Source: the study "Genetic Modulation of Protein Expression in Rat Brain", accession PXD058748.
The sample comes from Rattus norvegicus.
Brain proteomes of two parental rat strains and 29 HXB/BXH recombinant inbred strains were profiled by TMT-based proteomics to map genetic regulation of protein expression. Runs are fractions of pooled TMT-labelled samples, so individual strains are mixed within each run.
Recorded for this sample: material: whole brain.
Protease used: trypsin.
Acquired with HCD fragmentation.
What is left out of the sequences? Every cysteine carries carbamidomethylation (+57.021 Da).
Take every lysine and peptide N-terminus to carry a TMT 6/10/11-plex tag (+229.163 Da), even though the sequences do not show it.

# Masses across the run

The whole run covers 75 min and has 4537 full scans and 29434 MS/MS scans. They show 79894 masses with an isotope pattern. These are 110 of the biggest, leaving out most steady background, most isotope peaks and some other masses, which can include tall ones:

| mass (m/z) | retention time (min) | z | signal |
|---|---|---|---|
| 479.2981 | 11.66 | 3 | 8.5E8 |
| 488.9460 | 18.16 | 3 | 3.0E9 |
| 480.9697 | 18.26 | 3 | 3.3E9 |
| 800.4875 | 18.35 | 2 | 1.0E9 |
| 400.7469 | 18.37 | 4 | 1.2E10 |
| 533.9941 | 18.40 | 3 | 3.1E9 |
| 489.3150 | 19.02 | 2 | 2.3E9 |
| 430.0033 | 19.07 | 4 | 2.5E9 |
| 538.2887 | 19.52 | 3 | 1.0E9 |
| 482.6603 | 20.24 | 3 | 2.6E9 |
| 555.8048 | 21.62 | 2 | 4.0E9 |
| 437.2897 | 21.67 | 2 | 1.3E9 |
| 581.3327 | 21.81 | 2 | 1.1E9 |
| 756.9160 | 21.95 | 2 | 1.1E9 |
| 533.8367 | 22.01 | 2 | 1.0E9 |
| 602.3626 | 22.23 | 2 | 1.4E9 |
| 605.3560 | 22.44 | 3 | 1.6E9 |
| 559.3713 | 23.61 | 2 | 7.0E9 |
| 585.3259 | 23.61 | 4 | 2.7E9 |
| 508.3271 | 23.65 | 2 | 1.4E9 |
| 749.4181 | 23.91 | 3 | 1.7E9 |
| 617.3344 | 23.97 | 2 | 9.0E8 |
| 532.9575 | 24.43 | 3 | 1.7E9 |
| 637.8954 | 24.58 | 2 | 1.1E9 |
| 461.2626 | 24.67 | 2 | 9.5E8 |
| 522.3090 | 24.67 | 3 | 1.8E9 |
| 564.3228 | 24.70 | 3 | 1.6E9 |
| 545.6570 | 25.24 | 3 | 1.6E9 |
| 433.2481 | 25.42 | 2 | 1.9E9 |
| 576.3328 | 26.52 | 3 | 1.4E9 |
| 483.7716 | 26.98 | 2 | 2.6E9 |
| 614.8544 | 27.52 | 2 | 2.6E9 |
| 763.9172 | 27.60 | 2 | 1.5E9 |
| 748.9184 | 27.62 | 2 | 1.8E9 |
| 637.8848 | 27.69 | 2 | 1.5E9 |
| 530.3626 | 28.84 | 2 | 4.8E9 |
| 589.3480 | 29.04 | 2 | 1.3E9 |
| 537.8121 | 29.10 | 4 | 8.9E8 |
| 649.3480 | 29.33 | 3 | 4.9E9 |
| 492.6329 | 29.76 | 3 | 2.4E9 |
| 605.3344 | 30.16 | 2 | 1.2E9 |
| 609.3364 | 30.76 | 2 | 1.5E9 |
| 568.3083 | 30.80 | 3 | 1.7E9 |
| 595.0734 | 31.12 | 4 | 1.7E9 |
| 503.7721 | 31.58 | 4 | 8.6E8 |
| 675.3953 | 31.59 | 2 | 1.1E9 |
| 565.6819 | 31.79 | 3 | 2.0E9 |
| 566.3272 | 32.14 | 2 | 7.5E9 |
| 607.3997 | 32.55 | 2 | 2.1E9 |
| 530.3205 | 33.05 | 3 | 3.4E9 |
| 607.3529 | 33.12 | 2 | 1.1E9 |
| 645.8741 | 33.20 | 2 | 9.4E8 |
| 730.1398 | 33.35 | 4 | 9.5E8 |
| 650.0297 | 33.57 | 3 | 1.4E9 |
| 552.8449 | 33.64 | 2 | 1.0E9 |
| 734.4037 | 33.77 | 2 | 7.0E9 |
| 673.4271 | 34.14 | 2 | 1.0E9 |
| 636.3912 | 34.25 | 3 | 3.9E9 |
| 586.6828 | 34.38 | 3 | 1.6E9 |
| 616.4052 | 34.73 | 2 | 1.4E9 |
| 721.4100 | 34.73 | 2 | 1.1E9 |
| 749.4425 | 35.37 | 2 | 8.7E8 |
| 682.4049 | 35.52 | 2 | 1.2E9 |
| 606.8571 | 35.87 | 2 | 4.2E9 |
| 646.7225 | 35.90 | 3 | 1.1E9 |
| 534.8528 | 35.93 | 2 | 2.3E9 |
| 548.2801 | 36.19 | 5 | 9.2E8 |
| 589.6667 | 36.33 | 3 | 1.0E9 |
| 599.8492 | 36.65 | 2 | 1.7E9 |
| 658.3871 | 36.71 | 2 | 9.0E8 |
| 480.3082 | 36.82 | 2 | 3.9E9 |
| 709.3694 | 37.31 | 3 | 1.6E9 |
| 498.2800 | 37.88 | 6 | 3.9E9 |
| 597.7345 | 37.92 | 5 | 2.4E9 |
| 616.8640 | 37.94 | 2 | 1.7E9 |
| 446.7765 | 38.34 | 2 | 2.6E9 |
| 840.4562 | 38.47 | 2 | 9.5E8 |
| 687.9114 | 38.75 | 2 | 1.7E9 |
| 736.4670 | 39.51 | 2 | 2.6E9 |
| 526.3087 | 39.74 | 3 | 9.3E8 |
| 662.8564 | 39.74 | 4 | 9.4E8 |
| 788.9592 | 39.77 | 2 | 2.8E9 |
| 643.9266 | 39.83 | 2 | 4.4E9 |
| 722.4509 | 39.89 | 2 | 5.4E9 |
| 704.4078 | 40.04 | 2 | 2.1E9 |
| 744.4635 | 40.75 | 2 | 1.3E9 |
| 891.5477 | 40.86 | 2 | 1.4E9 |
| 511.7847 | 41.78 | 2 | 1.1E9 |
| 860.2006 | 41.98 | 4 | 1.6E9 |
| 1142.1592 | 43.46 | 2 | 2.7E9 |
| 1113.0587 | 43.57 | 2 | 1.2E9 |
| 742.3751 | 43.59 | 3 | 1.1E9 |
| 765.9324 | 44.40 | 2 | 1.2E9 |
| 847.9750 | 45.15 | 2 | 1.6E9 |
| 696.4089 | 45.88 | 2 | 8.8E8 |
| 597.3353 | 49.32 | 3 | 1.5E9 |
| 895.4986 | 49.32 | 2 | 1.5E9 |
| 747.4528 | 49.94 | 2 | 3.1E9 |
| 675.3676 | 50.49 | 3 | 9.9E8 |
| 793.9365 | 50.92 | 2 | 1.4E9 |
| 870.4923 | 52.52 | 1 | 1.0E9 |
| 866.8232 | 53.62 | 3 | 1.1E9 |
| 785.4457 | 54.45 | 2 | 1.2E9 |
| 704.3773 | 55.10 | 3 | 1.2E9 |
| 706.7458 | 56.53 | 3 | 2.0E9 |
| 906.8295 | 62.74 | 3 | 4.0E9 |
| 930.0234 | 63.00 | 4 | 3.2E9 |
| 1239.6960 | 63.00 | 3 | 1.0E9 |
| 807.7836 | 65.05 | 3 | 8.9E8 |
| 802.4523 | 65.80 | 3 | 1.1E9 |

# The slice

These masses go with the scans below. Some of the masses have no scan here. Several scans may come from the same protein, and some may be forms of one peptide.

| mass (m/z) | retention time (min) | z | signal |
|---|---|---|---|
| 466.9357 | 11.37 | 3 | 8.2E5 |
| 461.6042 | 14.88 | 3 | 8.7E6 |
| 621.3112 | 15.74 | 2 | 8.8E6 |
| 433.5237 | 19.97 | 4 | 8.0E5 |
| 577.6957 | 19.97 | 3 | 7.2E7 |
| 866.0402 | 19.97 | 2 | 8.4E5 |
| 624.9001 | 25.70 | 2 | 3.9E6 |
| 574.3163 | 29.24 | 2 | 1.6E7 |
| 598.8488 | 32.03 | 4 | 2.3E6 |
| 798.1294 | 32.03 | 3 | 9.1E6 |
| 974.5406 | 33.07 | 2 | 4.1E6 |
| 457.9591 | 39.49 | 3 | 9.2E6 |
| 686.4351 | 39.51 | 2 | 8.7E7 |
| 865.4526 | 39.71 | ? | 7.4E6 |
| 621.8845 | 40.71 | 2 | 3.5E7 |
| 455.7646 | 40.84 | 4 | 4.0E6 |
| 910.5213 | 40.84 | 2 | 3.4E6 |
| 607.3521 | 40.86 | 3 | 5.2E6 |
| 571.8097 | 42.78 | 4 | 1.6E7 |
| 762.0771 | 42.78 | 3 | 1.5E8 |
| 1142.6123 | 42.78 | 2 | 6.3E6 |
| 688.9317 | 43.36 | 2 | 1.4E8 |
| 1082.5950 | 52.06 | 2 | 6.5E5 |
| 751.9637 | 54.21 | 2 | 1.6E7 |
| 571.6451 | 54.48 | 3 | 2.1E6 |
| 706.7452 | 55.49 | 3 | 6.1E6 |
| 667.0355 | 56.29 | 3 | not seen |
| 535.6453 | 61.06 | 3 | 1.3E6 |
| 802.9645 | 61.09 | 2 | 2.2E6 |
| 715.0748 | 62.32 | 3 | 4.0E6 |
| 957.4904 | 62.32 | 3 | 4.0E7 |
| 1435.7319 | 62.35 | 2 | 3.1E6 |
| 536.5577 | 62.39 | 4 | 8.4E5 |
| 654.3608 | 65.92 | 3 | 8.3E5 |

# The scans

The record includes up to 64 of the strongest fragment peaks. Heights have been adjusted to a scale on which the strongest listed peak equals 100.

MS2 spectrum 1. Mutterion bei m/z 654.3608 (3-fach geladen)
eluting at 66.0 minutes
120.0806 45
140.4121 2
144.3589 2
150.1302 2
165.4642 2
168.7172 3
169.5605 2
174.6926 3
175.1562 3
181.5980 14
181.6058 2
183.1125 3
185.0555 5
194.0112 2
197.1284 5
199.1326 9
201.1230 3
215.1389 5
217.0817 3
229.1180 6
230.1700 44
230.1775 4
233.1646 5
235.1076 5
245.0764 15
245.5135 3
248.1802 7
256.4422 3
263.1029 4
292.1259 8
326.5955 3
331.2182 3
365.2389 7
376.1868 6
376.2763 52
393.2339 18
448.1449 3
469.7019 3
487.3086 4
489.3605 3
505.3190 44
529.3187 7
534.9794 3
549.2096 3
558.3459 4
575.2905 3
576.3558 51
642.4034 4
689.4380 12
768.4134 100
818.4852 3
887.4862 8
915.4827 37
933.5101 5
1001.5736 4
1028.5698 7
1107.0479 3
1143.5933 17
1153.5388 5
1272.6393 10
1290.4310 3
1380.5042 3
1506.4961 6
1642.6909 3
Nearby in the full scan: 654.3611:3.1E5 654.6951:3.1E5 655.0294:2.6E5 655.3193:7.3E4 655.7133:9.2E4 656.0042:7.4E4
Fragment matches:
376.2763  y1 +K
505.3190  y2 +E
576.3558  y3 +A
689.4380  y4 +L
818.4852  y5 +E
933.5101  y6 +D
393.2339  b1 +Y
768.4134  b4 +LFD
915.4827  b5 +F
1028.5698  b6 +L
1143.5933  b7 +D
1272.6393  b8 +E
487.3086  y2-H2O
558.3459  y3-H2O
365.2389  a1
887.4862  a5
201.1230  internal LD-CO
217.0817  internal DE-CO
229.1180  internal LD
235.1076  internal FD-CO
245.0764  internal DE
263.1029  internal FD
376.1868  internal LFD
120.0806  imm F
230.1700  intact tag
Match: YLFDFLDELAEK
Confidence: near certain
Alternatives: n/a

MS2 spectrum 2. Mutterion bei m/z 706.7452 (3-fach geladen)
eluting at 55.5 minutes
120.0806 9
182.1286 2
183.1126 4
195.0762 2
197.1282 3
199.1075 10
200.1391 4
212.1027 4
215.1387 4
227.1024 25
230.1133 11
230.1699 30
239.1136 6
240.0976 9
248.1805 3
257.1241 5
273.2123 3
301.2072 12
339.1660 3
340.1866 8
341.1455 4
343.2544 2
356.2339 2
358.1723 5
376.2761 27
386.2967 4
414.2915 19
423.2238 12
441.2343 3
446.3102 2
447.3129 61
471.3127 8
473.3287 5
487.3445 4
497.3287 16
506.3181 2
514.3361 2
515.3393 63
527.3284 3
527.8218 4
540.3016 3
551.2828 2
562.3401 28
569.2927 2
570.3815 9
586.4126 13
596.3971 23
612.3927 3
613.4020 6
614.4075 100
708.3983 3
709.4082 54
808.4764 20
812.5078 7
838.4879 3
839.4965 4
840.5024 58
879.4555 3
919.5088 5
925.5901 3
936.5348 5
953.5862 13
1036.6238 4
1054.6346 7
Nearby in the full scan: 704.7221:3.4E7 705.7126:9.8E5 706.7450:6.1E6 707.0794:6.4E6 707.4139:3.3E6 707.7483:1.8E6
Fragment matches:
376.2761  y1 +K
447.3129  y2 +A
562.3401  y3 +D
709.4082  y4 +F
808.4764  y5 +V
936.5348  y6 +Q
301.2072  b1 +A
414.2915  b2 +L
515.3393  b3 +T
614.4075  b4 +V
840.5024  b6 +PE
953.5862  b7 +L
1054.6346  b8 +T
919.5088  y6-NH3
497.3287  b3-H2O
596.3971  b4-H2O
1036.6238  b8-H2O
273.2123  a1
386.2967  a2
487.3445  a3
586.4126  a4
812.5078  a6
925.5901  a7
197.1282  internal VP
199.1075  internal PE-CO
212.1027  internal TQ-H2O
215.1387  internal LT
227.1024  internal PE
230.1133  internal TQ
257.1241  internal QQ
340.1866  internal PEL
358.1723  internal TQQ
441.2343  internal PELT
569.2927  internal PELTQ
120.0806  imm F
230.1699  intact tag
Match: ALTVPELTQQVFDAK
Confidence: near certain
Alternatives: n/a

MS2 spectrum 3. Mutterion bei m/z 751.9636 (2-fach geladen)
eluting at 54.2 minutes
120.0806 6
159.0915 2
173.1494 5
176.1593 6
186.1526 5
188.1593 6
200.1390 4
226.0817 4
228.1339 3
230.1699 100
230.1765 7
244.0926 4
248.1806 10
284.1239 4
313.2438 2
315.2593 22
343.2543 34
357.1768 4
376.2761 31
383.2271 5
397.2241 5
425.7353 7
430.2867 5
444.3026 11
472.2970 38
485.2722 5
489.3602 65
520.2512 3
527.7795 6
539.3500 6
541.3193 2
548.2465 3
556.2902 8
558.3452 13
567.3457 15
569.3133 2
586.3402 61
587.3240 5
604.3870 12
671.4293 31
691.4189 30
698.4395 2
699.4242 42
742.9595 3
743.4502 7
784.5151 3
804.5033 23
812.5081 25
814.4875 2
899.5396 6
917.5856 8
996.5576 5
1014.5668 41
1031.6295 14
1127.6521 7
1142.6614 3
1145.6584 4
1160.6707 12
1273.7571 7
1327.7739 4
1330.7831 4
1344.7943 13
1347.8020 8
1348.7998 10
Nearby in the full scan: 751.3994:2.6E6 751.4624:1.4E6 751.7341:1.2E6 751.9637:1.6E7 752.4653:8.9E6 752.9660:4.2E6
Fragment matches:
376.2761  y1 +K
489.3602  y2 +L
604.3870  y3 +D
691.4189  y4 +S
804.5033  y5 +I
917.5856  y6 +I
1031.6295  y7 +N
1160.6707  y8 +E
343.2543  b1 +L
472.2970  b2 +E
586.3402  b3 +N
699.4242  b4 +I
812.5081  b5 +I
899.5396  b6 +S
1014.5668  b7 +D
1127.6521  b8 +L
1142.6614  y8-H2O
569.3133  b3-NH3
996.5576  b7-H2O
315.2593  a1
444.3026  a2
558.3452  a3
671.4293  a4
784.5151  a5
742.9595  prec-H2O++
743.4502  prec-NH3++
200.1390  internal NI-CO
226.0817  internal EN-H2O
228.1339  internal NI
244.0926  internal EN
357.1768  internal ENI
230.1699  intact tag
Match: LENIISDLK
Confidence: near certain
Alternatives: n/a

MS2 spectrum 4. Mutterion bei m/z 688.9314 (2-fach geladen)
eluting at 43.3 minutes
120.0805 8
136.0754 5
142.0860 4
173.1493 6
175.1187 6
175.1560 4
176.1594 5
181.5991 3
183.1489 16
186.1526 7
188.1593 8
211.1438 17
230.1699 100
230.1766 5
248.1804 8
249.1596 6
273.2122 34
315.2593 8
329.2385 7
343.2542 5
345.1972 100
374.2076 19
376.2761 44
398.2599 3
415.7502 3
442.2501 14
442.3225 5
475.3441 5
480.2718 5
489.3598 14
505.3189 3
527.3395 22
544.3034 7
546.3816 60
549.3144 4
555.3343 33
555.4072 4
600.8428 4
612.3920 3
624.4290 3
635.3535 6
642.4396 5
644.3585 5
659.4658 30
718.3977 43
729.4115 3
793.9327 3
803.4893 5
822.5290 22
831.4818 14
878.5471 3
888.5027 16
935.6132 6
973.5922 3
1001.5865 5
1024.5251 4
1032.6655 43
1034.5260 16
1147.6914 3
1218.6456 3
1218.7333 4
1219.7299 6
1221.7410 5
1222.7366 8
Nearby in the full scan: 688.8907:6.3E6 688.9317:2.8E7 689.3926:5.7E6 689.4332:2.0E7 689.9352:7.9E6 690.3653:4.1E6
Fragment matches:
376.2761  y1 +K
489.3598  y2 +L
546.3816  y3 +G
659.4658  y4 +I
822.5290  y5 +Y
935.6132  y6 +L
1032.6655  y7 +P
345.1972  b1 +D
442.2501  b2 +P
555.3343  b3 +L
718.3977  b4 +Y
831.4818  b5 +I
888.5027  b6 +G
1001.5865  b7 +L
642.4396  y4-NH3
527.3395  a3
803.4893  a5
973.5922  a7
183.1489  internal PL-CO
211.1438  internal PL
374.2076  internal PLY
136.0754  imm Y
230.1699  intact tag
Match: DPLYIGLK
Confidence: near certain
Alternatives: n/a

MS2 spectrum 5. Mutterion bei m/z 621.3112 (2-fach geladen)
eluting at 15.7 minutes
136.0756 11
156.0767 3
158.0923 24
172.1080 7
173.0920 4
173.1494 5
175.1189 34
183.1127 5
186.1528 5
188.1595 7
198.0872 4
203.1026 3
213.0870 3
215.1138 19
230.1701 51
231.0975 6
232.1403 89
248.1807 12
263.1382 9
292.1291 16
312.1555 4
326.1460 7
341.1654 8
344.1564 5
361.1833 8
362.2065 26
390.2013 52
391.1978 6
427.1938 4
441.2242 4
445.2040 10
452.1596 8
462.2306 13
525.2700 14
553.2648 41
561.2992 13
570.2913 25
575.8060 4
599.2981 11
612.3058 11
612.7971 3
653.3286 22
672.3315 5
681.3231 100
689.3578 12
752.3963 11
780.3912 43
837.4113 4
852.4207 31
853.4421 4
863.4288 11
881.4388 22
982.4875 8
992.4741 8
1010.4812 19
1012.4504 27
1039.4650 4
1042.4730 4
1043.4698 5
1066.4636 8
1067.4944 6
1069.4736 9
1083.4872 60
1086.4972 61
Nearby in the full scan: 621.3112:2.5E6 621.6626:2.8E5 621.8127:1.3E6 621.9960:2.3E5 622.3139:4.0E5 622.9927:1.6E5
Fragment matches:
175.1189  y1 +R
232.1403  y2 +G
361.1833  y3 +E
462.2306  y4 +T
561.2992  y5 +V
689.3578  y6 +Q
852.4207  y7 +Y
390.2013  b1 +C
553.2648  b2 +Y
681.3231  b3 +Q
780.3912  b4 +V
881.4388  b5 +T
1010.4812  b6 +E
1067.4944  b7 +G
158.0923  y1-NH3
215.1138  y2-NH3
344.1564  y3-NH3
445.2040  y4-NH3
672.3315  y6-NH3
863.4288  b5-H2O
992.4741  b6-H2O
362.2065  a1
525.2700  a2
653.3286  a3
752.3963  a4
853.4421  a5
982.4875  a6
612.3058  prec-H2O++
612.7971  prec-NH3++
203.1026  internal TE-CO
213.0870  internal TE-H2O
231.0975  internal TE
292.1291  internal YQ
391.1978  internal YQV
136.0756  imm Y
230.1701  intact tag
Match: CYQVTEGR
Confidence: near certain
Alternatives: n/a

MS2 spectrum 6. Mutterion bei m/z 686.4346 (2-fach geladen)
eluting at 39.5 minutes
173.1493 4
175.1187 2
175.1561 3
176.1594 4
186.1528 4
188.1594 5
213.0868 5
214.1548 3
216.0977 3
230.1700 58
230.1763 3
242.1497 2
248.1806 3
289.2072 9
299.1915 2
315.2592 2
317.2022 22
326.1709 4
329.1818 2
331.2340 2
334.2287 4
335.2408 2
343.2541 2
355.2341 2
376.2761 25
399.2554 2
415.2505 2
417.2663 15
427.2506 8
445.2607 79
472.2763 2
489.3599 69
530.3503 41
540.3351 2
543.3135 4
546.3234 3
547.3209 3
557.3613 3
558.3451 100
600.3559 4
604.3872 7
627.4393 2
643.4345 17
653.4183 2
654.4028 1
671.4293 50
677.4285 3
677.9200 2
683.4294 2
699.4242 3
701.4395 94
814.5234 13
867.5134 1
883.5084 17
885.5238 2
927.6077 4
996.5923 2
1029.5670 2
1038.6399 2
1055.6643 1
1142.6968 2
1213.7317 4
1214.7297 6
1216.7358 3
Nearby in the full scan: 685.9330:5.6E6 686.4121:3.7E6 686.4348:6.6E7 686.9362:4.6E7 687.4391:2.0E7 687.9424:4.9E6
Fragment matches:
376.2761  y1 +K
489.3599  y2 +L
604.3872  y3 +D
701.4395  y4 +P
814.5234  y5 +I
927.6077  y6 +L
1055.6643  y7 +Q
317.2022  b1 +S
445.2607  b2 +Q
558.3451  b3 +L
671.4293  b4 +I
883.5084  b6 +PD
996.5923  b7 +L
683.4294  y4-H2O
399.2554  y5-NH3++
1038.6399  y7-NH3
427.2506  b2-H2O
540.3351  b3-H2O
653.4183  b4-H2O
654.4028  b4-NH3
289.2072  a1
417.2663  a2
530.3503  a3
643.4345  a4
677.4285  prec-H2O++
677.9200  prec-NH3++
213.0868  internal PD
214.1548  internal QL-CO
242.1497  internal QL
326.1709  internal IPD
355.2341  internal QLI
230.1700  intact tag
Match: SQLIPDLK
Confidence: near certain
Alternatives: n/a

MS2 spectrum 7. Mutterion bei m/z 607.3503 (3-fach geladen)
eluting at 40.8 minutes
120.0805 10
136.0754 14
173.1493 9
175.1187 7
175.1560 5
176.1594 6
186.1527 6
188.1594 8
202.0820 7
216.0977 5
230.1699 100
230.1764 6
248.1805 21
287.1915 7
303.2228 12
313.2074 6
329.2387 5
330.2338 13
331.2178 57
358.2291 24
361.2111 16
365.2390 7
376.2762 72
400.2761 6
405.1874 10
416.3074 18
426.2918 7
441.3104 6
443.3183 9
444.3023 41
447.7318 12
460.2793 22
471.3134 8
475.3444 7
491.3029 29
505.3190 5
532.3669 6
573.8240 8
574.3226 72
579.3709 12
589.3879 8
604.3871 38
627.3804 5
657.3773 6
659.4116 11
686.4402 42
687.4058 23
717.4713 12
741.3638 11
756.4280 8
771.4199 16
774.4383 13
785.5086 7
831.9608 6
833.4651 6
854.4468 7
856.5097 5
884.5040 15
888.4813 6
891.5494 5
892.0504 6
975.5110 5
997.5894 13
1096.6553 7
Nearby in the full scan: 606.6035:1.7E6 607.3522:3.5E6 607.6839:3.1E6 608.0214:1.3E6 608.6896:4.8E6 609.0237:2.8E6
Fragment matches:
376.2762  y1 +K
491.3029  y2 +D
604.3871  y3 +L
717.4713  y4 +I
361.2111  b1 +M
460.2793  b2 +V
574.3226  b3 +N
687.4058  b4 +I
774.4383  b5 +S
888.4813  b6 +N
975.5110  b7 +S
756.4280  b5-H2O
659.4116  a4
230.1699  intact tag
Match: MVNISNSQILDK
Confidence: near certain
Alternatives: n/a

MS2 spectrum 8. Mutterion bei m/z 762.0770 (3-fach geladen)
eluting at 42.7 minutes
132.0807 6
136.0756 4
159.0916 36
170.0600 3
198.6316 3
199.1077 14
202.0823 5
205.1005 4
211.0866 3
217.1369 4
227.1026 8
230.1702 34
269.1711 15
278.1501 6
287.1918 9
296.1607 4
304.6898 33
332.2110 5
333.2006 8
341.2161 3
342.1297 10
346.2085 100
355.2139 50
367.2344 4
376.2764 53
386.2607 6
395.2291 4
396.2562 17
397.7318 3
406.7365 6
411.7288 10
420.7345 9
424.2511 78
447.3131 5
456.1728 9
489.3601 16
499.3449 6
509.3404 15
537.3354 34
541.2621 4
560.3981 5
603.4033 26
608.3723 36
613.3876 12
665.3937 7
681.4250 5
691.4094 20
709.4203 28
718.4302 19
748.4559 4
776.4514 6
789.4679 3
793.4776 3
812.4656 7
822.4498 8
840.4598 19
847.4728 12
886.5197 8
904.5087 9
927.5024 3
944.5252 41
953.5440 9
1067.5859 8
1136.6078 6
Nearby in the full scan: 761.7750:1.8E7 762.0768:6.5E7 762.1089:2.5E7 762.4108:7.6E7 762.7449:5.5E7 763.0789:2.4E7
Fragment matches:
376.2764  y1 +K
489.3601  y2 +I
603.4033  y3 +N
718.4302  y4 +D
847.4728  y5 +E
944.5252  y6 +P
287.1918  b1 +G
424.2511  b2 +H
537.3354  b3 +I
269.1711  b3++
608.3723  b4 +A
304.6898  b4++
709.4203  b5 +T
355.2139  b5++
840.4598  b6 +M
420.7345  b6++
953.5440  b7 +L
1067.5859  b8 +N
927.5024  y6-NH3
691.4094  b5-H2O
346.2085  b5-H2O++
822.4498  b6-H2O
411.7288  b6-H2O++
1136.6078  b9-H2O
396.2562  a2
509.3404  a3
681.4250  a5
812.4656  a6
199.1077  internal PE-CO
202.0823  internal NS
227.1026  internal PE
342.1297  internal PED
456.1728  internal PEDN
159.0916  imm W
230.1702  intact tag
Match: GHIATMLNSWPEDNIK
Confidence: near certain
Alternatives: n/a

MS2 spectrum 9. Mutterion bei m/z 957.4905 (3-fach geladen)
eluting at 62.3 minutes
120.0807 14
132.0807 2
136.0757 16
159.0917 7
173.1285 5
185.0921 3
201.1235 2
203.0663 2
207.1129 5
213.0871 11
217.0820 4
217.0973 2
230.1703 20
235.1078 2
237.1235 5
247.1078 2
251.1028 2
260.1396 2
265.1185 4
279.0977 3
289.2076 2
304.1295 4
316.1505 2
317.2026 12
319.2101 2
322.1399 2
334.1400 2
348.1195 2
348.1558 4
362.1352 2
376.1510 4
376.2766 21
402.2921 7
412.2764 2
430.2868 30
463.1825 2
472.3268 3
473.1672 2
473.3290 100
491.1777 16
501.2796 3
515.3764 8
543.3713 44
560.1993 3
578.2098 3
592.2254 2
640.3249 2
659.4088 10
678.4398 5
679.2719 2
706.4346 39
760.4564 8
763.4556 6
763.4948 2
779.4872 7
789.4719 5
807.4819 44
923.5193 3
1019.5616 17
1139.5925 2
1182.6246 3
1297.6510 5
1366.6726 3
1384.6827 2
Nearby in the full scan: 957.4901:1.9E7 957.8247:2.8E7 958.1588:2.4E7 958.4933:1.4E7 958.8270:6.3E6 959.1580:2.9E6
Fragment matches:
376.2766  y1 +K
473.3290  y2 +P
659.4088  y3 +W
760.4564  y4 +T
923.5193  y5 +Y
1139.5925  y7 +DT
317.2026  b1 +S
430.2868  b2 +L
543.3713  b3 +I
706.4346  b4 +Y
807.4819  b5 +T
1019.5616  b7 +PD
1182.6246  b8 +Y
1297.6510  b9 +D
1384.6827  b10 +S
412.2764  b2-H2O
789.4719  b5-H2O
1366.6726  b10-H2O
289.2076  a1
402.2921  a2
515.3764  a3
678.4398  a4
779.4872  a5
173.1285  internal SL-CO
185.0921  internal PD-CO
201.1235  internal SL
203.0663  internal DS
207.1129  internal SF-CO
213.0871  internal PD
217.0820  internal DT
217.0973  internal SF-H2O
235.1078  internal SF
237.1235  internal YT-CO
247.1078  internal YT-H2O
251.1028  internal DY-CO
265.1185  internal YT
279.0977  internal DY
304.1295  internal SFS-H2O
316.1505  internal SLD
322.1399  internal SFS
376.1510  internal PDY
491.1777  internal PDYD
578.2098  internal PDYDS
120.0807  imm F
136.0757  imm Y
159.0917  imm W
230.1703  intact tag
Match: SLIYTPDYDSFSLDTYTWPK
Confidence: near certain
Alternatives: n/a

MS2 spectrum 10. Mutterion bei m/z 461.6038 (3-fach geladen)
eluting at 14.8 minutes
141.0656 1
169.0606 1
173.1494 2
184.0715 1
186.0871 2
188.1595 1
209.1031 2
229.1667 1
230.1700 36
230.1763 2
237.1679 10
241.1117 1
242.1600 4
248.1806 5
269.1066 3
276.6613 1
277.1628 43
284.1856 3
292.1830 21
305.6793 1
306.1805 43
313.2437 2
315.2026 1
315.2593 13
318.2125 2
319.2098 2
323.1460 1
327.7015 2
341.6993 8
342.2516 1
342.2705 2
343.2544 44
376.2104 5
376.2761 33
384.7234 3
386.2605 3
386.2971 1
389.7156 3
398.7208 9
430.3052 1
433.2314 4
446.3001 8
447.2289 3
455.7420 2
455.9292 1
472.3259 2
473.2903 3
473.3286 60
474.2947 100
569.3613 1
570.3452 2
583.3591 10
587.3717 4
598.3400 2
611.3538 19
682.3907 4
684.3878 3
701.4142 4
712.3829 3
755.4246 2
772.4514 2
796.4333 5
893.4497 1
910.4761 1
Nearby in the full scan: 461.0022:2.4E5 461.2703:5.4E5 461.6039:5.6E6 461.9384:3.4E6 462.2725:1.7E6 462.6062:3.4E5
Fragment matches:
376.2761  y1 +K
473.3286  y2 +P
237.1679  y2++
587.3717  y3 +N
701.4142  y4 +N
772.4514  y5 +A
343.2544  b1 +I
474.2947  b2 +M
611.3538  b3 +H
306.1805  b3++
682.3907  b4 +A
341.6993  b4++
796.4333  b5 +N
398.7208  b5++
910.4761  b6 +N
455.7420  b6++
569.3613  y3-H2O
570.3452  y3-NH3
684.3878  y4-NH3
755.4246  y5-NH3
389.7156  b5-H2O++
893.4497  b6-NH3
447.2289  b6-NH3++
315.2593  a1
446.3001  a2
583.3591  a3
455.9292  prec-NH3+++
186.0871  internal AN
209.1031  internal HA
241.1117  internal MH-CO
269.1066  internal MH
323.1460  internal HAN
230.1700  intact tag
Match: IMHANNPK
Confidence: near certain
Alternatives: n/a

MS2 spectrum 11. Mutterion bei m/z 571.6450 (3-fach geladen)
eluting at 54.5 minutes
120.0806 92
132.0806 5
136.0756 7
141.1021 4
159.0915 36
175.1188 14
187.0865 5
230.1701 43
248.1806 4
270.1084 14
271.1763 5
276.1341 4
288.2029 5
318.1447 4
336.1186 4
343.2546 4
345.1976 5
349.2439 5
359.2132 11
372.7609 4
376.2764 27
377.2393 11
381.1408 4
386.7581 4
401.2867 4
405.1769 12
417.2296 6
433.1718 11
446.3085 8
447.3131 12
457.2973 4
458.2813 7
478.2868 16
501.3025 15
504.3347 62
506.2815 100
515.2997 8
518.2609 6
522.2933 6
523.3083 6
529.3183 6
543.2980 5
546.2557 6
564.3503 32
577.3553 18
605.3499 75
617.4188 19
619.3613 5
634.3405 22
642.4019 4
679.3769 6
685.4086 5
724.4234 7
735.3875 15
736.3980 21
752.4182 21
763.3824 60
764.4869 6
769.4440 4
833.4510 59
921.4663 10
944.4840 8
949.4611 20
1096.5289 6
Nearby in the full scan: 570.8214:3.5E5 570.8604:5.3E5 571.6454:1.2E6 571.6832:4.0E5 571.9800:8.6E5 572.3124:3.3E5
Fragment matches:
175.1188  y1 +R
288.2029  y2 +I
401.2867  y3 +I
564.3503  y4 +Y
679.3769  y5 +D
736.3980  y6 +G
833.4510  y7 +P
417.2296  y7++
377.2393  b1 +F
506.2815  b2 +E
605.3499  b3 +V
752.4182  b4 +F
271.1763  y2-NH3
944.4840  y8-NH3
349.2439  a1
478.2868  a2
577.3553  a3
724.4234  a4
270.1084  internal PGD
276.1341  internal FQ
336.1186  internal GDY
433.1718  internal PGDY
546.2557  internal PGDYI
120.0806  imm F
136.0756  imm Y
230.1701  intact tag
Match: FEVFQPGDYIIR
Confidence: near certain
Alternatives: n/a
Likely also present: EFQEWFLGAK (3+, m/z 571.65): y1 376.2764, y2 447.3131, y3 504.3347, y4 617.4188, b3 634.3405, b4 763.3824, y5 764.4869, b5 949.4611, b6 1096.5289

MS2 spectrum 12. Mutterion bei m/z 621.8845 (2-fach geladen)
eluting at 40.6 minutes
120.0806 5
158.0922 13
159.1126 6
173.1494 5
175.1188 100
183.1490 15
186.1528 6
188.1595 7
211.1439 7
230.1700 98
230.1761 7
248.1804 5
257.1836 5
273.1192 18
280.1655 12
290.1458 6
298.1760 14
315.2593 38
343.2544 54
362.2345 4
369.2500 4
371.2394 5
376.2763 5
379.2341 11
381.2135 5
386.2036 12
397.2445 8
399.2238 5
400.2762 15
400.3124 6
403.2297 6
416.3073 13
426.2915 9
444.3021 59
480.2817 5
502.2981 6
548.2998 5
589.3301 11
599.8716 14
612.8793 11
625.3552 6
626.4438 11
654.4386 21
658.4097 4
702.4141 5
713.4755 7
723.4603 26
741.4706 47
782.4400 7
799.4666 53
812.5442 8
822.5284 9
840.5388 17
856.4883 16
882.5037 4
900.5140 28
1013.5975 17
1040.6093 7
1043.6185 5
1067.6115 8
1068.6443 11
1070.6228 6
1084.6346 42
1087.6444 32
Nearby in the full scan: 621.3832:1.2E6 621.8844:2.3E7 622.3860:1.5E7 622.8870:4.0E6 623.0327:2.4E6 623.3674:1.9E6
Fragment matches:
175.1188  y1 +R
290.1458  y2 +D
403.2297  y3 +L
502.2981  y4 +V
589.3301  y5 +S
702.4141  y6 +I
799.4666  y7 +P
900.5140  y8 +T
343.2544  b1 +L
444.3021  b2 +T
654.4386  b4 +PI
741.4706  b5 +S
840.5388  b6 +V
1068.6443  b8 +LD
158.0922  y1-NH3
273.1192  y2-NH3
386.2036  y3-NH3
782.4400  y7-NH3
882.5037  y8-H2O
426.2915  b2-H2O
723.4603  b5-H2O
822.5284  b6-H2O
315.2593  a1
416.3073  a2
626.4438  a4
713.4755  a5
812.5442  a6
612.8793  prec-H2O++
183.1490  internal PI-CO
211.1439  internal PI
280.1655  internal PIS-H2O
298.1760  internal PIS
397.2445  internal PISV
399.2238  internal TPIS
625.3552  internal PISVLD
230.1700  intact tag
Match: LTPISVLDR
Confidence: near certain
Alternatives: n/a

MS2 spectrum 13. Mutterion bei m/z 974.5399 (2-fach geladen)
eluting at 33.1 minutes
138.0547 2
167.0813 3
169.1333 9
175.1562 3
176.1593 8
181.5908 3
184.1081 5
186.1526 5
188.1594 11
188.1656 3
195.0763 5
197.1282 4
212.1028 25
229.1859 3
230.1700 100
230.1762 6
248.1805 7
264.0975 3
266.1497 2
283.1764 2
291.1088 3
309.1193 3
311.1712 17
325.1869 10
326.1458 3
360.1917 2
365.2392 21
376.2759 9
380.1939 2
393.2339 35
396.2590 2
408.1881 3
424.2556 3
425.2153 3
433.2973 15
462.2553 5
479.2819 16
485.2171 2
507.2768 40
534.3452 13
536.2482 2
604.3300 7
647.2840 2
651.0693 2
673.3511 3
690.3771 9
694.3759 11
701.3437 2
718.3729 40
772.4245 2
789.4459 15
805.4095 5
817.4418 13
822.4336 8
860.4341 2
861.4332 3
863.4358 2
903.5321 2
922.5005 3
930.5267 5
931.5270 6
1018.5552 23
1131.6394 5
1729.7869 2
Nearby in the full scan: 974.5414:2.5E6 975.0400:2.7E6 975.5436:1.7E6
Fragment matches:
376.2759  y1 +K
433.2973  y2 +G
534.3452  y3 +T
694.3759  y4 +C
822.4336  y5 +Q
1018.5552  y7 +PV
1131.6394  y8 +L
393.2339  b1 +Y
507.2768  b2 +N
604.3300  b3 +P
718.3729  b4 +N
817.4418  b5 +V
930.5267  b6 +L
805.4095  y5-NH3
701.3437  b4-NH3
365.2392  a1
479.2819  a2
690.3771  a4
789.4459  a5
169.1333  internal PV-CO
184.1081  internal NP-CO
197.1282  internal PV
212.1028  internal NP
311.1712  internal PNV
325.1869  internal PVQ
326.1458  internal NPN
424.2556  internal PNVL
425.2153  internal NPNV
485.2171  internal PVQC
230.1700  intact tag
931.5270  b6 iso1
Match: YNPNVLPVQCTGK
Confidence: near certain
Alternatives: n/a

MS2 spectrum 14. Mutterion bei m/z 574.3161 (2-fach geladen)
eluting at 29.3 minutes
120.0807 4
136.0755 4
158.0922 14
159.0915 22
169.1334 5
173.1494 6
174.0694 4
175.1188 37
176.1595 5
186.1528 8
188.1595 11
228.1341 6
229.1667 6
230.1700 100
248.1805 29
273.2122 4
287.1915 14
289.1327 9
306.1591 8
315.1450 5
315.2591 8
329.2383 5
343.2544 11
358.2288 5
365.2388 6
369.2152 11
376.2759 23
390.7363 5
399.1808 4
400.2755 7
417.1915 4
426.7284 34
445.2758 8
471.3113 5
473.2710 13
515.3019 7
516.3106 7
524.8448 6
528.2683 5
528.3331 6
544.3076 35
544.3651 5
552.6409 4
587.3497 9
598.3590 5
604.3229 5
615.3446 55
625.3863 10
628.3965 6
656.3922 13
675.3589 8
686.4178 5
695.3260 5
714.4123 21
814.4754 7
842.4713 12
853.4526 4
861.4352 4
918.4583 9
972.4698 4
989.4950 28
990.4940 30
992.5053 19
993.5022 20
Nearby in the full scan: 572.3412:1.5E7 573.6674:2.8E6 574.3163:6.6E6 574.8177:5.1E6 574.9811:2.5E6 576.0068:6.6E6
Fragment matches:
175.1188  y1 +R
306.1591  y2 +M
604.3229  y5 +AVQ
675.3589  y6 +A
861.4352  y7 +W
287.1915  b1 +G
473.2710  b2 +W
544.3076  b3 +A
615.3446  b4 +A
714.4123  b5 +V
842.4713  b6 +Q
158.0922  y1-NH3
289.1327  y2-NH3
417.1915  y3-NH3
445.2758  a2
516.3106  a3
587.3497  a4
686.4178  a5
814.4754  a6
159.0915  imm W
230.1700  intact tag
Match: GWAAVQMR
Confidence: near certain
Alternatives: n/a

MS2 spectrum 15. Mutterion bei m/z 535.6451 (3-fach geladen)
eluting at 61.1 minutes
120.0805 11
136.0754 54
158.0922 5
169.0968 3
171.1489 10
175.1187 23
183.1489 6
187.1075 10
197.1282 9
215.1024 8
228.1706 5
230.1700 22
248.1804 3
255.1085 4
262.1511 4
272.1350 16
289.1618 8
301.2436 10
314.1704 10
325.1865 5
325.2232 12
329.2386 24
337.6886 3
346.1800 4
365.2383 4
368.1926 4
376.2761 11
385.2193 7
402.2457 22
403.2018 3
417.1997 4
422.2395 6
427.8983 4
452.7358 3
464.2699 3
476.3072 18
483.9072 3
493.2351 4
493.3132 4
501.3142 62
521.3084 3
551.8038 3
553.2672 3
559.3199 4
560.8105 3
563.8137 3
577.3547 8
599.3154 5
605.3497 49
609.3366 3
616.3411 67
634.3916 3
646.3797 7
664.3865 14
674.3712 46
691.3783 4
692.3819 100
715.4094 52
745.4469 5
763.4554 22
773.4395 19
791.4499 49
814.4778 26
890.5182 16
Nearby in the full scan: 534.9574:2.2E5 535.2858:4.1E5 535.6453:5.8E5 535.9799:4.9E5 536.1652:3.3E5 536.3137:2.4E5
Fragment matches:
175.1187  y1 +R
289.1618  y2 +N
402.2457  y3 +L
501.3142  y4 +V
616.3411  y5 +D
715.4094  y6 +V
814.4778  y7 +V
329.2386  b1 +V
476.3072  b2 +F
605.3497  b3 +E
692.3819  b4 +S
791.4499  b5 +V
890.5182  b6 +V
158.0922  y1-NH3
272.1350  y2-NH3
385.2193  y3-NH3
599.3154  y5-NH3
674.3712  b4-H2O
773.4395  b5-H2O
301.2436  a1
577.3547  a3
664.3865  a4
763.4554  a5
169.0968  internal SV-H2O
187.1075  internal SV
215.1024  internal VD
314.1704  internal VVD
120.0805  imm F
230.1700  intact tag
Match: VFESVVVDVLNR
Confidence: near certain
Alternatives: n/a

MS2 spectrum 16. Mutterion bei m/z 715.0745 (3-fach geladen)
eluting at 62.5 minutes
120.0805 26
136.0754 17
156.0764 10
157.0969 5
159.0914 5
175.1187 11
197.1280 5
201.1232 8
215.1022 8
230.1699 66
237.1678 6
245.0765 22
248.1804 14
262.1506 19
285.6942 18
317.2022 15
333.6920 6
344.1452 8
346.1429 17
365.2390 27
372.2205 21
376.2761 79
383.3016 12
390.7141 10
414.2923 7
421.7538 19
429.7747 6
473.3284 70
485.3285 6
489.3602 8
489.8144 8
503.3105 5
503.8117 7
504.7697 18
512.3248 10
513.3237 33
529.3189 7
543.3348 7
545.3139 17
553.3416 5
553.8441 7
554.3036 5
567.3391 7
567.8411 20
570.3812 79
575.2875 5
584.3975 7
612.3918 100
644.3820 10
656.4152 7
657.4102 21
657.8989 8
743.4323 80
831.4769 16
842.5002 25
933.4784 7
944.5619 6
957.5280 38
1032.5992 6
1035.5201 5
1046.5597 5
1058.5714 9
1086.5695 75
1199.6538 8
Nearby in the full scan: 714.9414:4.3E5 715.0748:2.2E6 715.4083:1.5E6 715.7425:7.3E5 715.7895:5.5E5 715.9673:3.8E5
Fragment matches:
376.2761  y1 +K
473.3284  y2 +P
237.1678  y2++
570.3812  y3 +P
285.6942  y3++
657.4102  y4 +S
831.4769  y6 +SS
944.5619  y7 +L
317.2022  b1 +S
513.3237  b3 +PV
612.3918  b4 +V
743.4323  b5 +M
842.5002  b6 +V
957.5280  b7 +D
1086.5695  b8 +E
1199.6538  b9 +I
485.3285  a3
584.3975  a4
1058.5714  a8
197.1280  internal PV
201.1232  internal LS
215.1022  internal VD
245.0765  internal DE
344.1452  internal VDE
346.1429  internal MVD
230.1699  intact tag
Match: SPVVMVDEILSSSPPK
Confidence: near certain
Alternatives: n/a

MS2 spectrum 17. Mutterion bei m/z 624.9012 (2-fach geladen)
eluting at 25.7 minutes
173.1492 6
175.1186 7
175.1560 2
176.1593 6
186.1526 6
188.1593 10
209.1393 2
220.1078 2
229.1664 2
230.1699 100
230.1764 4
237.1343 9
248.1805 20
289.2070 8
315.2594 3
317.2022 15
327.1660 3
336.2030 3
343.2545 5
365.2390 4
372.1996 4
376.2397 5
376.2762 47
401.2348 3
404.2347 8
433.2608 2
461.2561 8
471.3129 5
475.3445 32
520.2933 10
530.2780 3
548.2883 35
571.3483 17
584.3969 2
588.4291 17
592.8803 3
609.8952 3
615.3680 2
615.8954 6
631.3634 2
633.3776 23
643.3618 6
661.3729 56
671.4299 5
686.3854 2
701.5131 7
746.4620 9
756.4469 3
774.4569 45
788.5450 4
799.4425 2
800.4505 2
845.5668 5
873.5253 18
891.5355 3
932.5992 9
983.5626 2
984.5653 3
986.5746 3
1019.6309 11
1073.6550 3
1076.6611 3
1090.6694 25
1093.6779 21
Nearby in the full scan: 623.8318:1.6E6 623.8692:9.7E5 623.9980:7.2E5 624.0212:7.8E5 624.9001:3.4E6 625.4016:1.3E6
Fragment matches:
376.2762  y1 +K
475.3445  y2 +V
588.4291  y3 +I
701.5131  y4 +L
788.5450  y5 +S
845.5668  y6 +G
932.5992  y7 +S
317.2022  b1 +S
404.2347  b2 +S
461.2561  b3 +G
548.2883  b4 +S
661.3729  b5 +L
774.4569  b6 +I
873.5253  b7 +V
530.2780  b4-H2O
643.3618  b5-H2O
756.4469  b6-H2O
289.2070  a1
376.2397  a2
433.2608  a3
520.2933  a4
633.3776  a5
746.4620  a6
615.8954  prec-H2O++
230.1699  intact tag
Match: SSGSLIVK
Confidence: near certain
Alternatives: n/a

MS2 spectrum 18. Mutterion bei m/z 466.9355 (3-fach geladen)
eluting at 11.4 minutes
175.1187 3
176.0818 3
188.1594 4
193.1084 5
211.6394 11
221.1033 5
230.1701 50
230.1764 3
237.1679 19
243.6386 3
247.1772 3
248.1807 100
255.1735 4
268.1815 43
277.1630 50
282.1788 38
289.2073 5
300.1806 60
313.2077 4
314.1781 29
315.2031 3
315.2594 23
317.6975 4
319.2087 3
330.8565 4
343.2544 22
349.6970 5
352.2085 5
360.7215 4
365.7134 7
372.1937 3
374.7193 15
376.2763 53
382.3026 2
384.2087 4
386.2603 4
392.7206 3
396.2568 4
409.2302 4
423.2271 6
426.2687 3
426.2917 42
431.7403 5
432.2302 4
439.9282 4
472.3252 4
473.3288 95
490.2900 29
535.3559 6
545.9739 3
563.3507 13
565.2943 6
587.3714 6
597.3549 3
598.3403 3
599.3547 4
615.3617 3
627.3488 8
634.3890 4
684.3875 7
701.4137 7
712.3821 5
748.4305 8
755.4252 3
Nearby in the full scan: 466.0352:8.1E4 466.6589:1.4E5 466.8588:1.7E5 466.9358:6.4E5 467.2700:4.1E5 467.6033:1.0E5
Relative to scan 10, this peptide measures about 16.00 Da heavier. The peaks in common include scan 10's b1, y1, y2, y2++, y3 and y4. Shifted by that mass, divided by the ion's charge: that scan's b2 to 490.2900, b3 to 627.3488, b3++ to 314.1781, b4++ to 349.6970.
Fragment matches:
376.2763  y1 +K
473.3288  y2 +P
237.1679  y2++
587.3714  y3 +N
701.4137  y4 +N
343.2544  b1 +I
490.2900  b2 +M(ox)
627.3488  b3 +H
314.1781  b3++
349.6970  b4++ +A
684.3875  y4-NH3
755.4252  y5-NH3
426.2917  b2-CH4SO
563.3507  b3-CH4SO
634.3890  b4-CH4SO
748.4305  b5-CH4SO
315.2594  a1
599.3547  a3
230.1701  intact tag
Match: IM(ox)HANNPK
Confidence: near certain
Alternatives: n/a

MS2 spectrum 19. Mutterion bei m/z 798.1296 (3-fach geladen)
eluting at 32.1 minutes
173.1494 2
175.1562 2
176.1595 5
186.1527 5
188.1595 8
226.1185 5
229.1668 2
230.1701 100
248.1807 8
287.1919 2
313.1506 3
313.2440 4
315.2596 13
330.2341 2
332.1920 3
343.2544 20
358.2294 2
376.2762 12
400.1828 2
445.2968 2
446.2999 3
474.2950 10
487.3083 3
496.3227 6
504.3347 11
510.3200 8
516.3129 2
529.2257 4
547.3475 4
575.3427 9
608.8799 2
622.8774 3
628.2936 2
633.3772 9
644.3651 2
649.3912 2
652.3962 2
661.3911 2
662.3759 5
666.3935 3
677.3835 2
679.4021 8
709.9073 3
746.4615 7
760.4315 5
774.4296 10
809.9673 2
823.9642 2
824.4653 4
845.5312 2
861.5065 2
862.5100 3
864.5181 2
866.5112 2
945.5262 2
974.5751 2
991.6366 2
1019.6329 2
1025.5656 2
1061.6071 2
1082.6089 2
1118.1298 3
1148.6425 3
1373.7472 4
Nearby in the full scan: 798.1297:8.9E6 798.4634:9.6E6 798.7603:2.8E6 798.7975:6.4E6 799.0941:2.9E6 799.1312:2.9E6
Fragment matches:
376.2762  y1 +K
504.3347  y2 +Q
633.3772  y3 +E
746.4615  y4 +L
845.5312  y5 +V
974.5751  y6 +E
1061.6071  y7 +S
1148.6425  y8 +S
1373.7472  y10 +PQ
1025.5656  y14++
343.2544  b1 +L
474.2950  b2 +M
575.3427  b3 +T
662.3759  b4 +S
1019.6329  b5 +K
510.3200  b5++
622.8774  b7++ +PQ
666.3935  b8++ +S
709.9073  b9++ +S
774.4296  b10++ +E
823.9642  b11++ +V
487.3083  y2-NH3
644.3651  b4-H2O
315.2596  a1
446.2999  a2
547.3475  a3
991.6366  a5
226.1185  internal PQ
313.1506  internal PQS
400.1828  internal PQSS
445.2968  internal SK
529.2257  internal PQSSE
628.2936  internal PQSSEV
677.3835  internal MTSK
230.1701  intact tag
824.4653  b11++ iso1
Match: LMTSKPQSSEVLEQK
Confidence: near certain
Alternatives: n/a

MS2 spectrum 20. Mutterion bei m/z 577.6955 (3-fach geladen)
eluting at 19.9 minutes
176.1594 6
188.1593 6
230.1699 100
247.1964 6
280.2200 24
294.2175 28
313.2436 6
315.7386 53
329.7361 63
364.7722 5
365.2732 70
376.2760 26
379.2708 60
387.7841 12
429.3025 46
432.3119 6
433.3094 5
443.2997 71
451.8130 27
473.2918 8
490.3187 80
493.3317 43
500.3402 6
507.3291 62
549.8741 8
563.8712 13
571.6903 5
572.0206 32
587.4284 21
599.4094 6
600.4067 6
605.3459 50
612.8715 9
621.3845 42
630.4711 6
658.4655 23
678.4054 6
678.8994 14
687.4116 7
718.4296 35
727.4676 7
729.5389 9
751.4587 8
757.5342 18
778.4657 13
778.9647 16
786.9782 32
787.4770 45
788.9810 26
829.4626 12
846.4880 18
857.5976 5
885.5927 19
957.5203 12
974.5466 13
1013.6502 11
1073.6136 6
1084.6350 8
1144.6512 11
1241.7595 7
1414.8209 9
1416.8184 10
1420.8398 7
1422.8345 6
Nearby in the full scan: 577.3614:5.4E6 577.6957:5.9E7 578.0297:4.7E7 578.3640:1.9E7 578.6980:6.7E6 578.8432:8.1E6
Fragment matches:
376.2760  y1 +K
490.3187  y2 +N
605.3459  y3 +D
718.4296  y4 +L
846.4880  y5 +Q
974.5466  y6 +Q
1073.6136  y7 +V
1144.6512  y8 +A
587.4284  b1 +K
294.2175  b1++
658.4655  b2 +A
329.7361  b2++
757.5342  b3 +V
379.2708  b3++
885.5927  b4 +Q
443.2997  b4++
1013.6502  b5 +Q
507.3291  b5++
563.8712  b6++ +L
1241.7595  b7 +D
621.3845  b7++
678.4054  b8++ +N
473.2918  y2-NH3
829.4626  y5-NH3
957.5203  y6-NH3
612.8715  b7-NH3++
630.4711  a2
729.5389  a3
857.5976  a4
571.6903  prec-H2O+++
572.0206  prec-NH3+++
230.1699  intact tag
Match: KAVQQLDNK
Confidence: near certain
Alternatives: n/a

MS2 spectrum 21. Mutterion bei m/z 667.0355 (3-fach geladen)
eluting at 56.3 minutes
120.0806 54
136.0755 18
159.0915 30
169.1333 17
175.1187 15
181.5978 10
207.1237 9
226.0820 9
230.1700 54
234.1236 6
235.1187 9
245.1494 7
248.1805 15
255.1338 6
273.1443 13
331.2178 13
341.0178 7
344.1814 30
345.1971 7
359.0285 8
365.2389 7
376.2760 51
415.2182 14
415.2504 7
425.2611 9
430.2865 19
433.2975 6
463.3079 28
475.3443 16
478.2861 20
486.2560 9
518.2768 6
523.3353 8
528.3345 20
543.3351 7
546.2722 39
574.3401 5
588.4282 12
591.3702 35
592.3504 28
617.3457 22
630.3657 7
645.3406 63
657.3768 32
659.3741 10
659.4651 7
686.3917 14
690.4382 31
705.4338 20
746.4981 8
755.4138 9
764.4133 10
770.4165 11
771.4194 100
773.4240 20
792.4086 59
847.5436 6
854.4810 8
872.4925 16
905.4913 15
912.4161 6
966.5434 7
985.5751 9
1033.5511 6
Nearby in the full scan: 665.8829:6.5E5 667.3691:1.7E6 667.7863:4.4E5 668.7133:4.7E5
Fragment matches:
376.2760  y1 +K
463.3079  y2 +S
592.3504  y3 +E
705.4338  y4 +L
966.5434  y6 +NF
345.1971  b1 +D
546.2722  b3 +SN
645.3406  b4 +V
792.4086  b5 +F
905.4913  b6 +I
1033.5511  b7 +Q
574.3401  y3-H2O
518.2768  a3
617.3457  a4
764.4133  a5
120.0806  imm F
230.1700  intact tag
Match: DSNVFIQNFLESK
Confidence: near certain
Alternatives: n/a

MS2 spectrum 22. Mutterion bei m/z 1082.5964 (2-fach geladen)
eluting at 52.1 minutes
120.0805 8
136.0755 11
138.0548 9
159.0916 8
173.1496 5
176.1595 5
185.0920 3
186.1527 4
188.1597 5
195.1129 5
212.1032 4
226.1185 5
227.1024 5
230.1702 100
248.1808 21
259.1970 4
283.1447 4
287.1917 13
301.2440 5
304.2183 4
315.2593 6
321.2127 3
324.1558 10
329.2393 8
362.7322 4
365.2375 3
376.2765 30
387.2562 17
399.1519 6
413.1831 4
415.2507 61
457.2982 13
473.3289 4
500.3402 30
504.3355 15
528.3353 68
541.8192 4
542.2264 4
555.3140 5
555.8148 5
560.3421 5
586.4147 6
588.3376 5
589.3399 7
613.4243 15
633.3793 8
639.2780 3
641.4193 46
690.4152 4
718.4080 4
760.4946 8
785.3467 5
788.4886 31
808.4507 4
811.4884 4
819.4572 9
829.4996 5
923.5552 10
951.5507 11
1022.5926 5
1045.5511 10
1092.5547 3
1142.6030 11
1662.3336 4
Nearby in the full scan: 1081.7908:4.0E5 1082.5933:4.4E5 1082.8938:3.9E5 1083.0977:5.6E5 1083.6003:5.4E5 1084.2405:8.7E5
Fragment matches:
376.2765  y1 +K
504.3355  y2 +Q
633.3793  y3 +E
819.4572  y4 +W
1045.5511  y6 +PE
1142.6030  y7 +P
287.1917  b1 +G
415.2507  b2 +Q
528.3353  b3 +L
641.4193  b4 +I
788.4886  b5 +F
951.5507  b6 +Y
1022.5926  b7 +A
259.1970  a1
387.2562  a2
500.3402  a3
613.4243  a4
760.4946  a5
923.5552  a6
195.1129  internal PP
227.1024  internal PE
324.1558  internal PPE
413.1831  internal PEW
542.2264  internal PEWE
639.2780  internal PPEWE
120.0805  imm F
136.0755  imm Y
159.0916  imm W
230.1702  intact tag
Match: GQLIFYAPPEWEQK
Confidence: near certain
Alternatives: n/a

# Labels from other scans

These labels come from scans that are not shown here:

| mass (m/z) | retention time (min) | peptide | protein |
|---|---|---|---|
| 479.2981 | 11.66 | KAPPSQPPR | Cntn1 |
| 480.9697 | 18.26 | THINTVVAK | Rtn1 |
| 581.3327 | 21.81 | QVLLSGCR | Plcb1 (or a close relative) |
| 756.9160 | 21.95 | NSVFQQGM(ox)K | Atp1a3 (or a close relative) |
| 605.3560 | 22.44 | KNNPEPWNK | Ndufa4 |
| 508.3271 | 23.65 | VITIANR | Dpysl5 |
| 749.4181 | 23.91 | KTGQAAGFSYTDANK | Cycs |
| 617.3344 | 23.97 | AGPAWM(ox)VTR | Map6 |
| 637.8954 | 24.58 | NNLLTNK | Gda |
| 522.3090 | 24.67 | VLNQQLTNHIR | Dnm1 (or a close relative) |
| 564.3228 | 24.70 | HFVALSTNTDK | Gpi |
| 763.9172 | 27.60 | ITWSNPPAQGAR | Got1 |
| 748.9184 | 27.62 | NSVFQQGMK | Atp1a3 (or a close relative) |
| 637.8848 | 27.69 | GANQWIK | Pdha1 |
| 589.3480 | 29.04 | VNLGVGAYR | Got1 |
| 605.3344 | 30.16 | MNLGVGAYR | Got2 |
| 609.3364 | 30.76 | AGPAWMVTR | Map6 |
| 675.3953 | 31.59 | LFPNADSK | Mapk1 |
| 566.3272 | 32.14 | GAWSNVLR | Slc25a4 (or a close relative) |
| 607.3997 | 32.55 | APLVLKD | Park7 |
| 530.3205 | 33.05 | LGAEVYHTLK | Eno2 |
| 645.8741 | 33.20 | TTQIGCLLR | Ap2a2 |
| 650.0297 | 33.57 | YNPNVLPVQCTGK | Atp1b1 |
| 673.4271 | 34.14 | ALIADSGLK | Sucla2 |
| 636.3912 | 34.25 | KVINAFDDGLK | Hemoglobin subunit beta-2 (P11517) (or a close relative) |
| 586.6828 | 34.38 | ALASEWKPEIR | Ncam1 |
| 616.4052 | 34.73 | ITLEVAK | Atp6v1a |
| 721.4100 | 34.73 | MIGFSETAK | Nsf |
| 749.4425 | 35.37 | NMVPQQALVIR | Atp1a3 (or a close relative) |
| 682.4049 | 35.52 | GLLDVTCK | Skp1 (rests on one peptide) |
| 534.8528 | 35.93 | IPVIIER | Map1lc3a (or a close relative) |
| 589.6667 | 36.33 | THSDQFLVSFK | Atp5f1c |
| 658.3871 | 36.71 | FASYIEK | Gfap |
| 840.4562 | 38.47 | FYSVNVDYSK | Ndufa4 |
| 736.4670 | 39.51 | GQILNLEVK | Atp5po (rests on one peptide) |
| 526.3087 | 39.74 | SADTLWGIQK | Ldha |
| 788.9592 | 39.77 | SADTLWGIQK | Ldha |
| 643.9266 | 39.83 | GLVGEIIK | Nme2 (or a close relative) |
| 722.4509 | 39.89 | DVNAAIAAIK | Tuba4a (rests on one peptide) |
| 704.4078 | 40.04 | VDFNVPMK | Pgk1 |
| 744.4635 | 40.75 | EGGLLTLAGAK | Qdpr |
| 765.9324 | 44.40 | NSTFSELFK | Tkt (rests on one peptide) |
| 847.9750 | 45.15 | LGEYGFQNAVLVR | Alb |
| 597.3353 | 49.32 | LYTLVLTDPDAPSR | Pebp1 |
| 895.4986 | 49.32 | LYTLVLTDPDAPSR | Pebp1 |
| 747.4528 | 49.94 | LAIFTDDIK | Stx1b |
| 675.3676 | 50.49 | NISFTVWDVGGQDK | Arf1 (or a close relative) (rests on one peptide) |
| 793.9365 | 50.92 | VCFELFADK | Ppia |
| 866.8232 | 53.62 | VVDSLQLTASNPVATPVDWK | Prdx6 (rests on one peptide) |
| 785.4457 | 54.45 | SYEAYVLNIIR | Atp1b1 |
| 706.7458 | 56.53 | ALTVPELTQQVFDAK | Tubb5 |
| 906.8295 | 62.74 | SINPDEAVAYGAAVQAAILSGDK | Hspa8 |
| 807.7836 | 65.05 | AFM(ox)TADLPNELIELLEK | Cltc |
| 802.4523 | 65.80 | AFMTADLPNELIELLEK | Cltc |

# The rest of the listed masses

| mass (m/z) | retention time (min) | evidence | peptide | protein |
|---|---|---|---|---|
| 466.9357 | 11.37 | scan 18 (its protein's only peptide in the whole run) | IM(ox)HANNPK | Selenoo (rests on one peptide) |
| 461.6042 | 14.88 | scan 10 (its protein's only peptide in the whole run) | IMHANNPK | Selenoo (rests on one peptide) |
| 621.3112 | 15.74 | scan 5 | CYQVTEGR | Me3 |
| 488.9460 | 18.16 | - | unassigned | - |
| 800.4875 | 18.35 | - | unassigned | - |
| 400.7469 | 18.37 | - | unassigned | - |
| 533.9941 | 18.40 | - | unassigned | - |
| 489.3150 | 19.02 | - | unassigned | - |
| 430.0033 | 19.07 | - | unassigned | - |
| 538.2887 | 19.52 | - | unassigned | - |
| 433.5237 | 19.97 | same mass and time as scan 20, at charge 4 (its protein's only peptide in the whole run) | KAVQQLDNK | UPF0729 protein C18orf32 homolog (B1WC88) (rests on one peptide) |
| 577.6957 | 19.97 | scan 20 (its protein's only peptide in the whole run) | KAVQQLDNK | UPF0729 protein C18orf32 homolog (B1WC88) (rests on one peptide) |
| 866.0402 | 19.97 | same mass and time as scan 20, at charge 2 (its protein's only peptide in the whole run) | KAVQQLDNK | UPF0729 protein C18orf32 homolog (B1WC88) (rests on one peptide) |
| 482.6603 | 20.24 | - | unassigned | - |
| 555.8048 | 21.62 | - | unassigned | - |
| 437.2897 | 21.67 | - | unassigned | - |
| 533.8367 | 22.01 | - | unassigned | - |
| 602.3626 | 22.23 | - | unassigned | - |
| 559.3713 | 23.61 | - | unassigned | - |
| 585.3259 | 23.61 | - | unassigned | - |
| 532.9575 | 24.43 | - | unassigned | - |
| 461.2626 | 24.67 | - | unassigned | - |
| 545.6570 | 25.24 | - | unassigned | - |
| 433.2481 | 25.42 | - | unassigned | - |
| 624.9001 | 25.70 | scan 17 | SSGSLIVK | Cntn6 |
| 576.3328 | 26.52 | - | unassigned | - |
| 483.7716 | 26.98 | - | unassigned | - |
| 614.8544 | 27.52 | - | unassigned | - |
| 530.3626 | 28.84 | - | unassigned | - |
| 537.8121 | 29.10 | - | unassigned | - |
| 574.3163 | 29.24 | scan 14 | GWAAVQMR | Trappc9 |
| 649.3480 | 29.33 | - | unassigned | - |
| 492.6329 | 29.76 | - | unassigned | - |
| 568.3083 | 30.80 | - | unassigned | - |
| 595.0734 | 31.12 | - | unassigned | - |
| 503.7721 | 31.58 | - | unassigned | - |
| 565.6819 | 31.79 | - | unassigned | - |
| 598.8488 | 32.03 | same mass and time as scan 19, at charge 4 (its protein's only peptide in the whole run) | LMTSKPQSSEVLEQK | Ndufv3 (rests on one peptide) |
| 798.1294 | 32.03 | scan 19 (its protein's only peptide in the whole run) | LMTSKPQSSEVLEQK | Ndufv3 (rests on one peptide) |
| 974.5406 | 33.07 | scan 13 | YNPNVLPVQCTGK | Atp1b1 |
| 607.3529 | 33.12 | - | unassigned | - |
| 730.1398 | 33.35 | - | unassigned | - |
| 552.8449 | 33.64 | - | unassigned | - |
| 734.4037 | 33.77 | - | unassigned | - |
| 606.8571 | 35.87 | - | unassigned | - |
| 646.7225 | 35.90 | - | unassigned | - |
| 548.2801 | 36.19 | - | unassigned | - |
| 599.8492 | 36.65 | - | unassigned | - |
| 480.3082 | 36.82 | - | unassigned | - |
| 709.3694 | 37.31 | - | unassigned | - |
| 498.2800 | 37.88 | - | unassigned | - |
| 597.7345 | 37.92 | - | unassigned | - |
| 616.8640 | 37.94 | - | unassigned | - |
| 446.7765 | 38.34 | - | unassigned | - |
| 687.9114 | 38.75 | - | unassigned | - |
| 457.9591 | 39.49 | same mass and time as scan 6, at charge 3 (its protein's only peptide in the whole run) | SQLIPDLK | 4a-hydroxytetrahydrobiopterin dehydratase (A6KAP8) (rests on one peptide) |
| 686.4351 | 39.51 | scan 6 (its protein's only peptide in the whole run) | SQLIPDLK | 4a-hydroxytetrahydrobiopterin dehydratase (A6KAP8) (rests on one peptide) |
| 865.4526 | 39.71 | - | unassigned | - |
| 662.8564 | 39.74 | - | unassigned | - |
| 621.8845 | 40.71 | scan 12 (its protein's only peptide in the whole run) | LTPISVLDR | Supv3l1 (rests on one peptide) |
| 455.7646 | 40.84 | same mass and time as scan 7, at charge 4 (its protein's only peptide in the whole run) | MVNISNSQILDK | Ubap2 (rests on one peptide) |
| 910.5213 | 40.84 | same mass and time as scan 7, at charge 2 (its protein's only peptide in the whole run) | MVNISNSQILDK | Ubap2 (rests on one peptide) |
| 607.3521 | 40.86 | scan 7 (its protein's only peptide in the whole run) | MVNISNSQILDK | Ubap2 (rests on one peptide) |
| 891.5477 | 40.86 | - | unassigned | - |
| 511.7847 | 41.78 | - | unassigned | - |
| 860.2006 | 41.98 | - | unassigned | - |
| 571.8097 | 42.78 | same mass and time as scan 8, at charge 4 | GHIATMLNSWPEDNIK | Me3 |
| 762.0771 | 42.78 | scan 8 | GHIATMLNSWPEDNIK | Me3 |
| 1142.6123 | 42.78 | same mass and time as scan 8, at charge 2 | GHIATMLNSWPEDNIK | Me3 |
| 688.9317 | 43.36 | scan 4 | DPLYIGLK | Me3 |
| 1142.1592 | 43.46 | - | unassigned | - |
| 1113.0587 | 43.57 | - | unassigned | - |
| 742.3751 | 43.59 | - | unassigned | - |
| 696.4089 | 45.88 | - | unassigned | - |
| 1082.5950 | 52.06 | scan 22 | GQLIFYAPPEWEQK | Cntn6 |
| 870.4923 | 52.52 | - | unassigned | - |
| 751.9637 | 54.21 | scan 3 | LENIISDLK | Vps13a |
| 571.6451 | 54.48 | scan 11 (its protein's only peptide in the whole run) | FEVFQPGDYIIR | Hcn1 (or a close relative) (rests on one peptide) |
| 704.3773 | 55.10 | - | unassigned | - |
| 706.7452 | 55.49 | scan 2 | ALTVPELTQQVFDAK | Tubb5 |
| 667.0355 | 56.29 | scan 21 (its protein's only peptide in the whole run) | DSNVFIQNFLESK | Slitrk4 (rests on one peptide) |
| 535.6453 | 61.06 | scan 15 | VFESVVVDVLNR | Vps13a |
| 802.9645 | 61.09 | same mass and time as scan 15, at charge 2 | VFESVVVDVLNR | Vps13a |
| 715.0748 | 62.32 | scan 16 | SPVVMVDEILSSSPPK | Slc24a4 |
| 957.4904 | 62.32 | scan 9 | SLIYTPDYDSFSLDTYTWPK | Me3 |
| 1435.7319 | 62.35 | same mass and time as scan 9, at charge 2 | SLIYTPDYDSFSLDTYTWPK | Me3 |
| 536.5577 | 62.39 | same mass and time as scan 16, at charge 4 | SPVVMVDEILSSSPPK | Slc24a4 |
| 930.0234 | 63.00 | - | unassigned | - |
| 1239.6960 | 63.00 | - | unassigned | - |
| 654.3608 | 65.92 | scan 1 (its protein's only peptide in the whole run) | YLFDFLDELAEK | Plxnb3 (rests on one peptide) |

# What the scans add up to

- Scans 3 and 15: 2 peptides of Vacuolar protein sorting 13 homolog A (Vps13a, A0A8I5ZVN0). These scans cover residues 2-13 and 1426-1434 of its 3456 residues.
- Scans 4, 5, 8 and 9: 4 peptides of Malic enzyme (Me3, A0A0G2K4C6). These scans cover residues 166-181, 294-301, 509-516 and 631-650 of its 658 residues.
- Scans 17 and 22: 2 peptides of Contactin-6 (Cntn6, P97528). These scans cover residues 310-323 and 490-497 of its 1028 residues.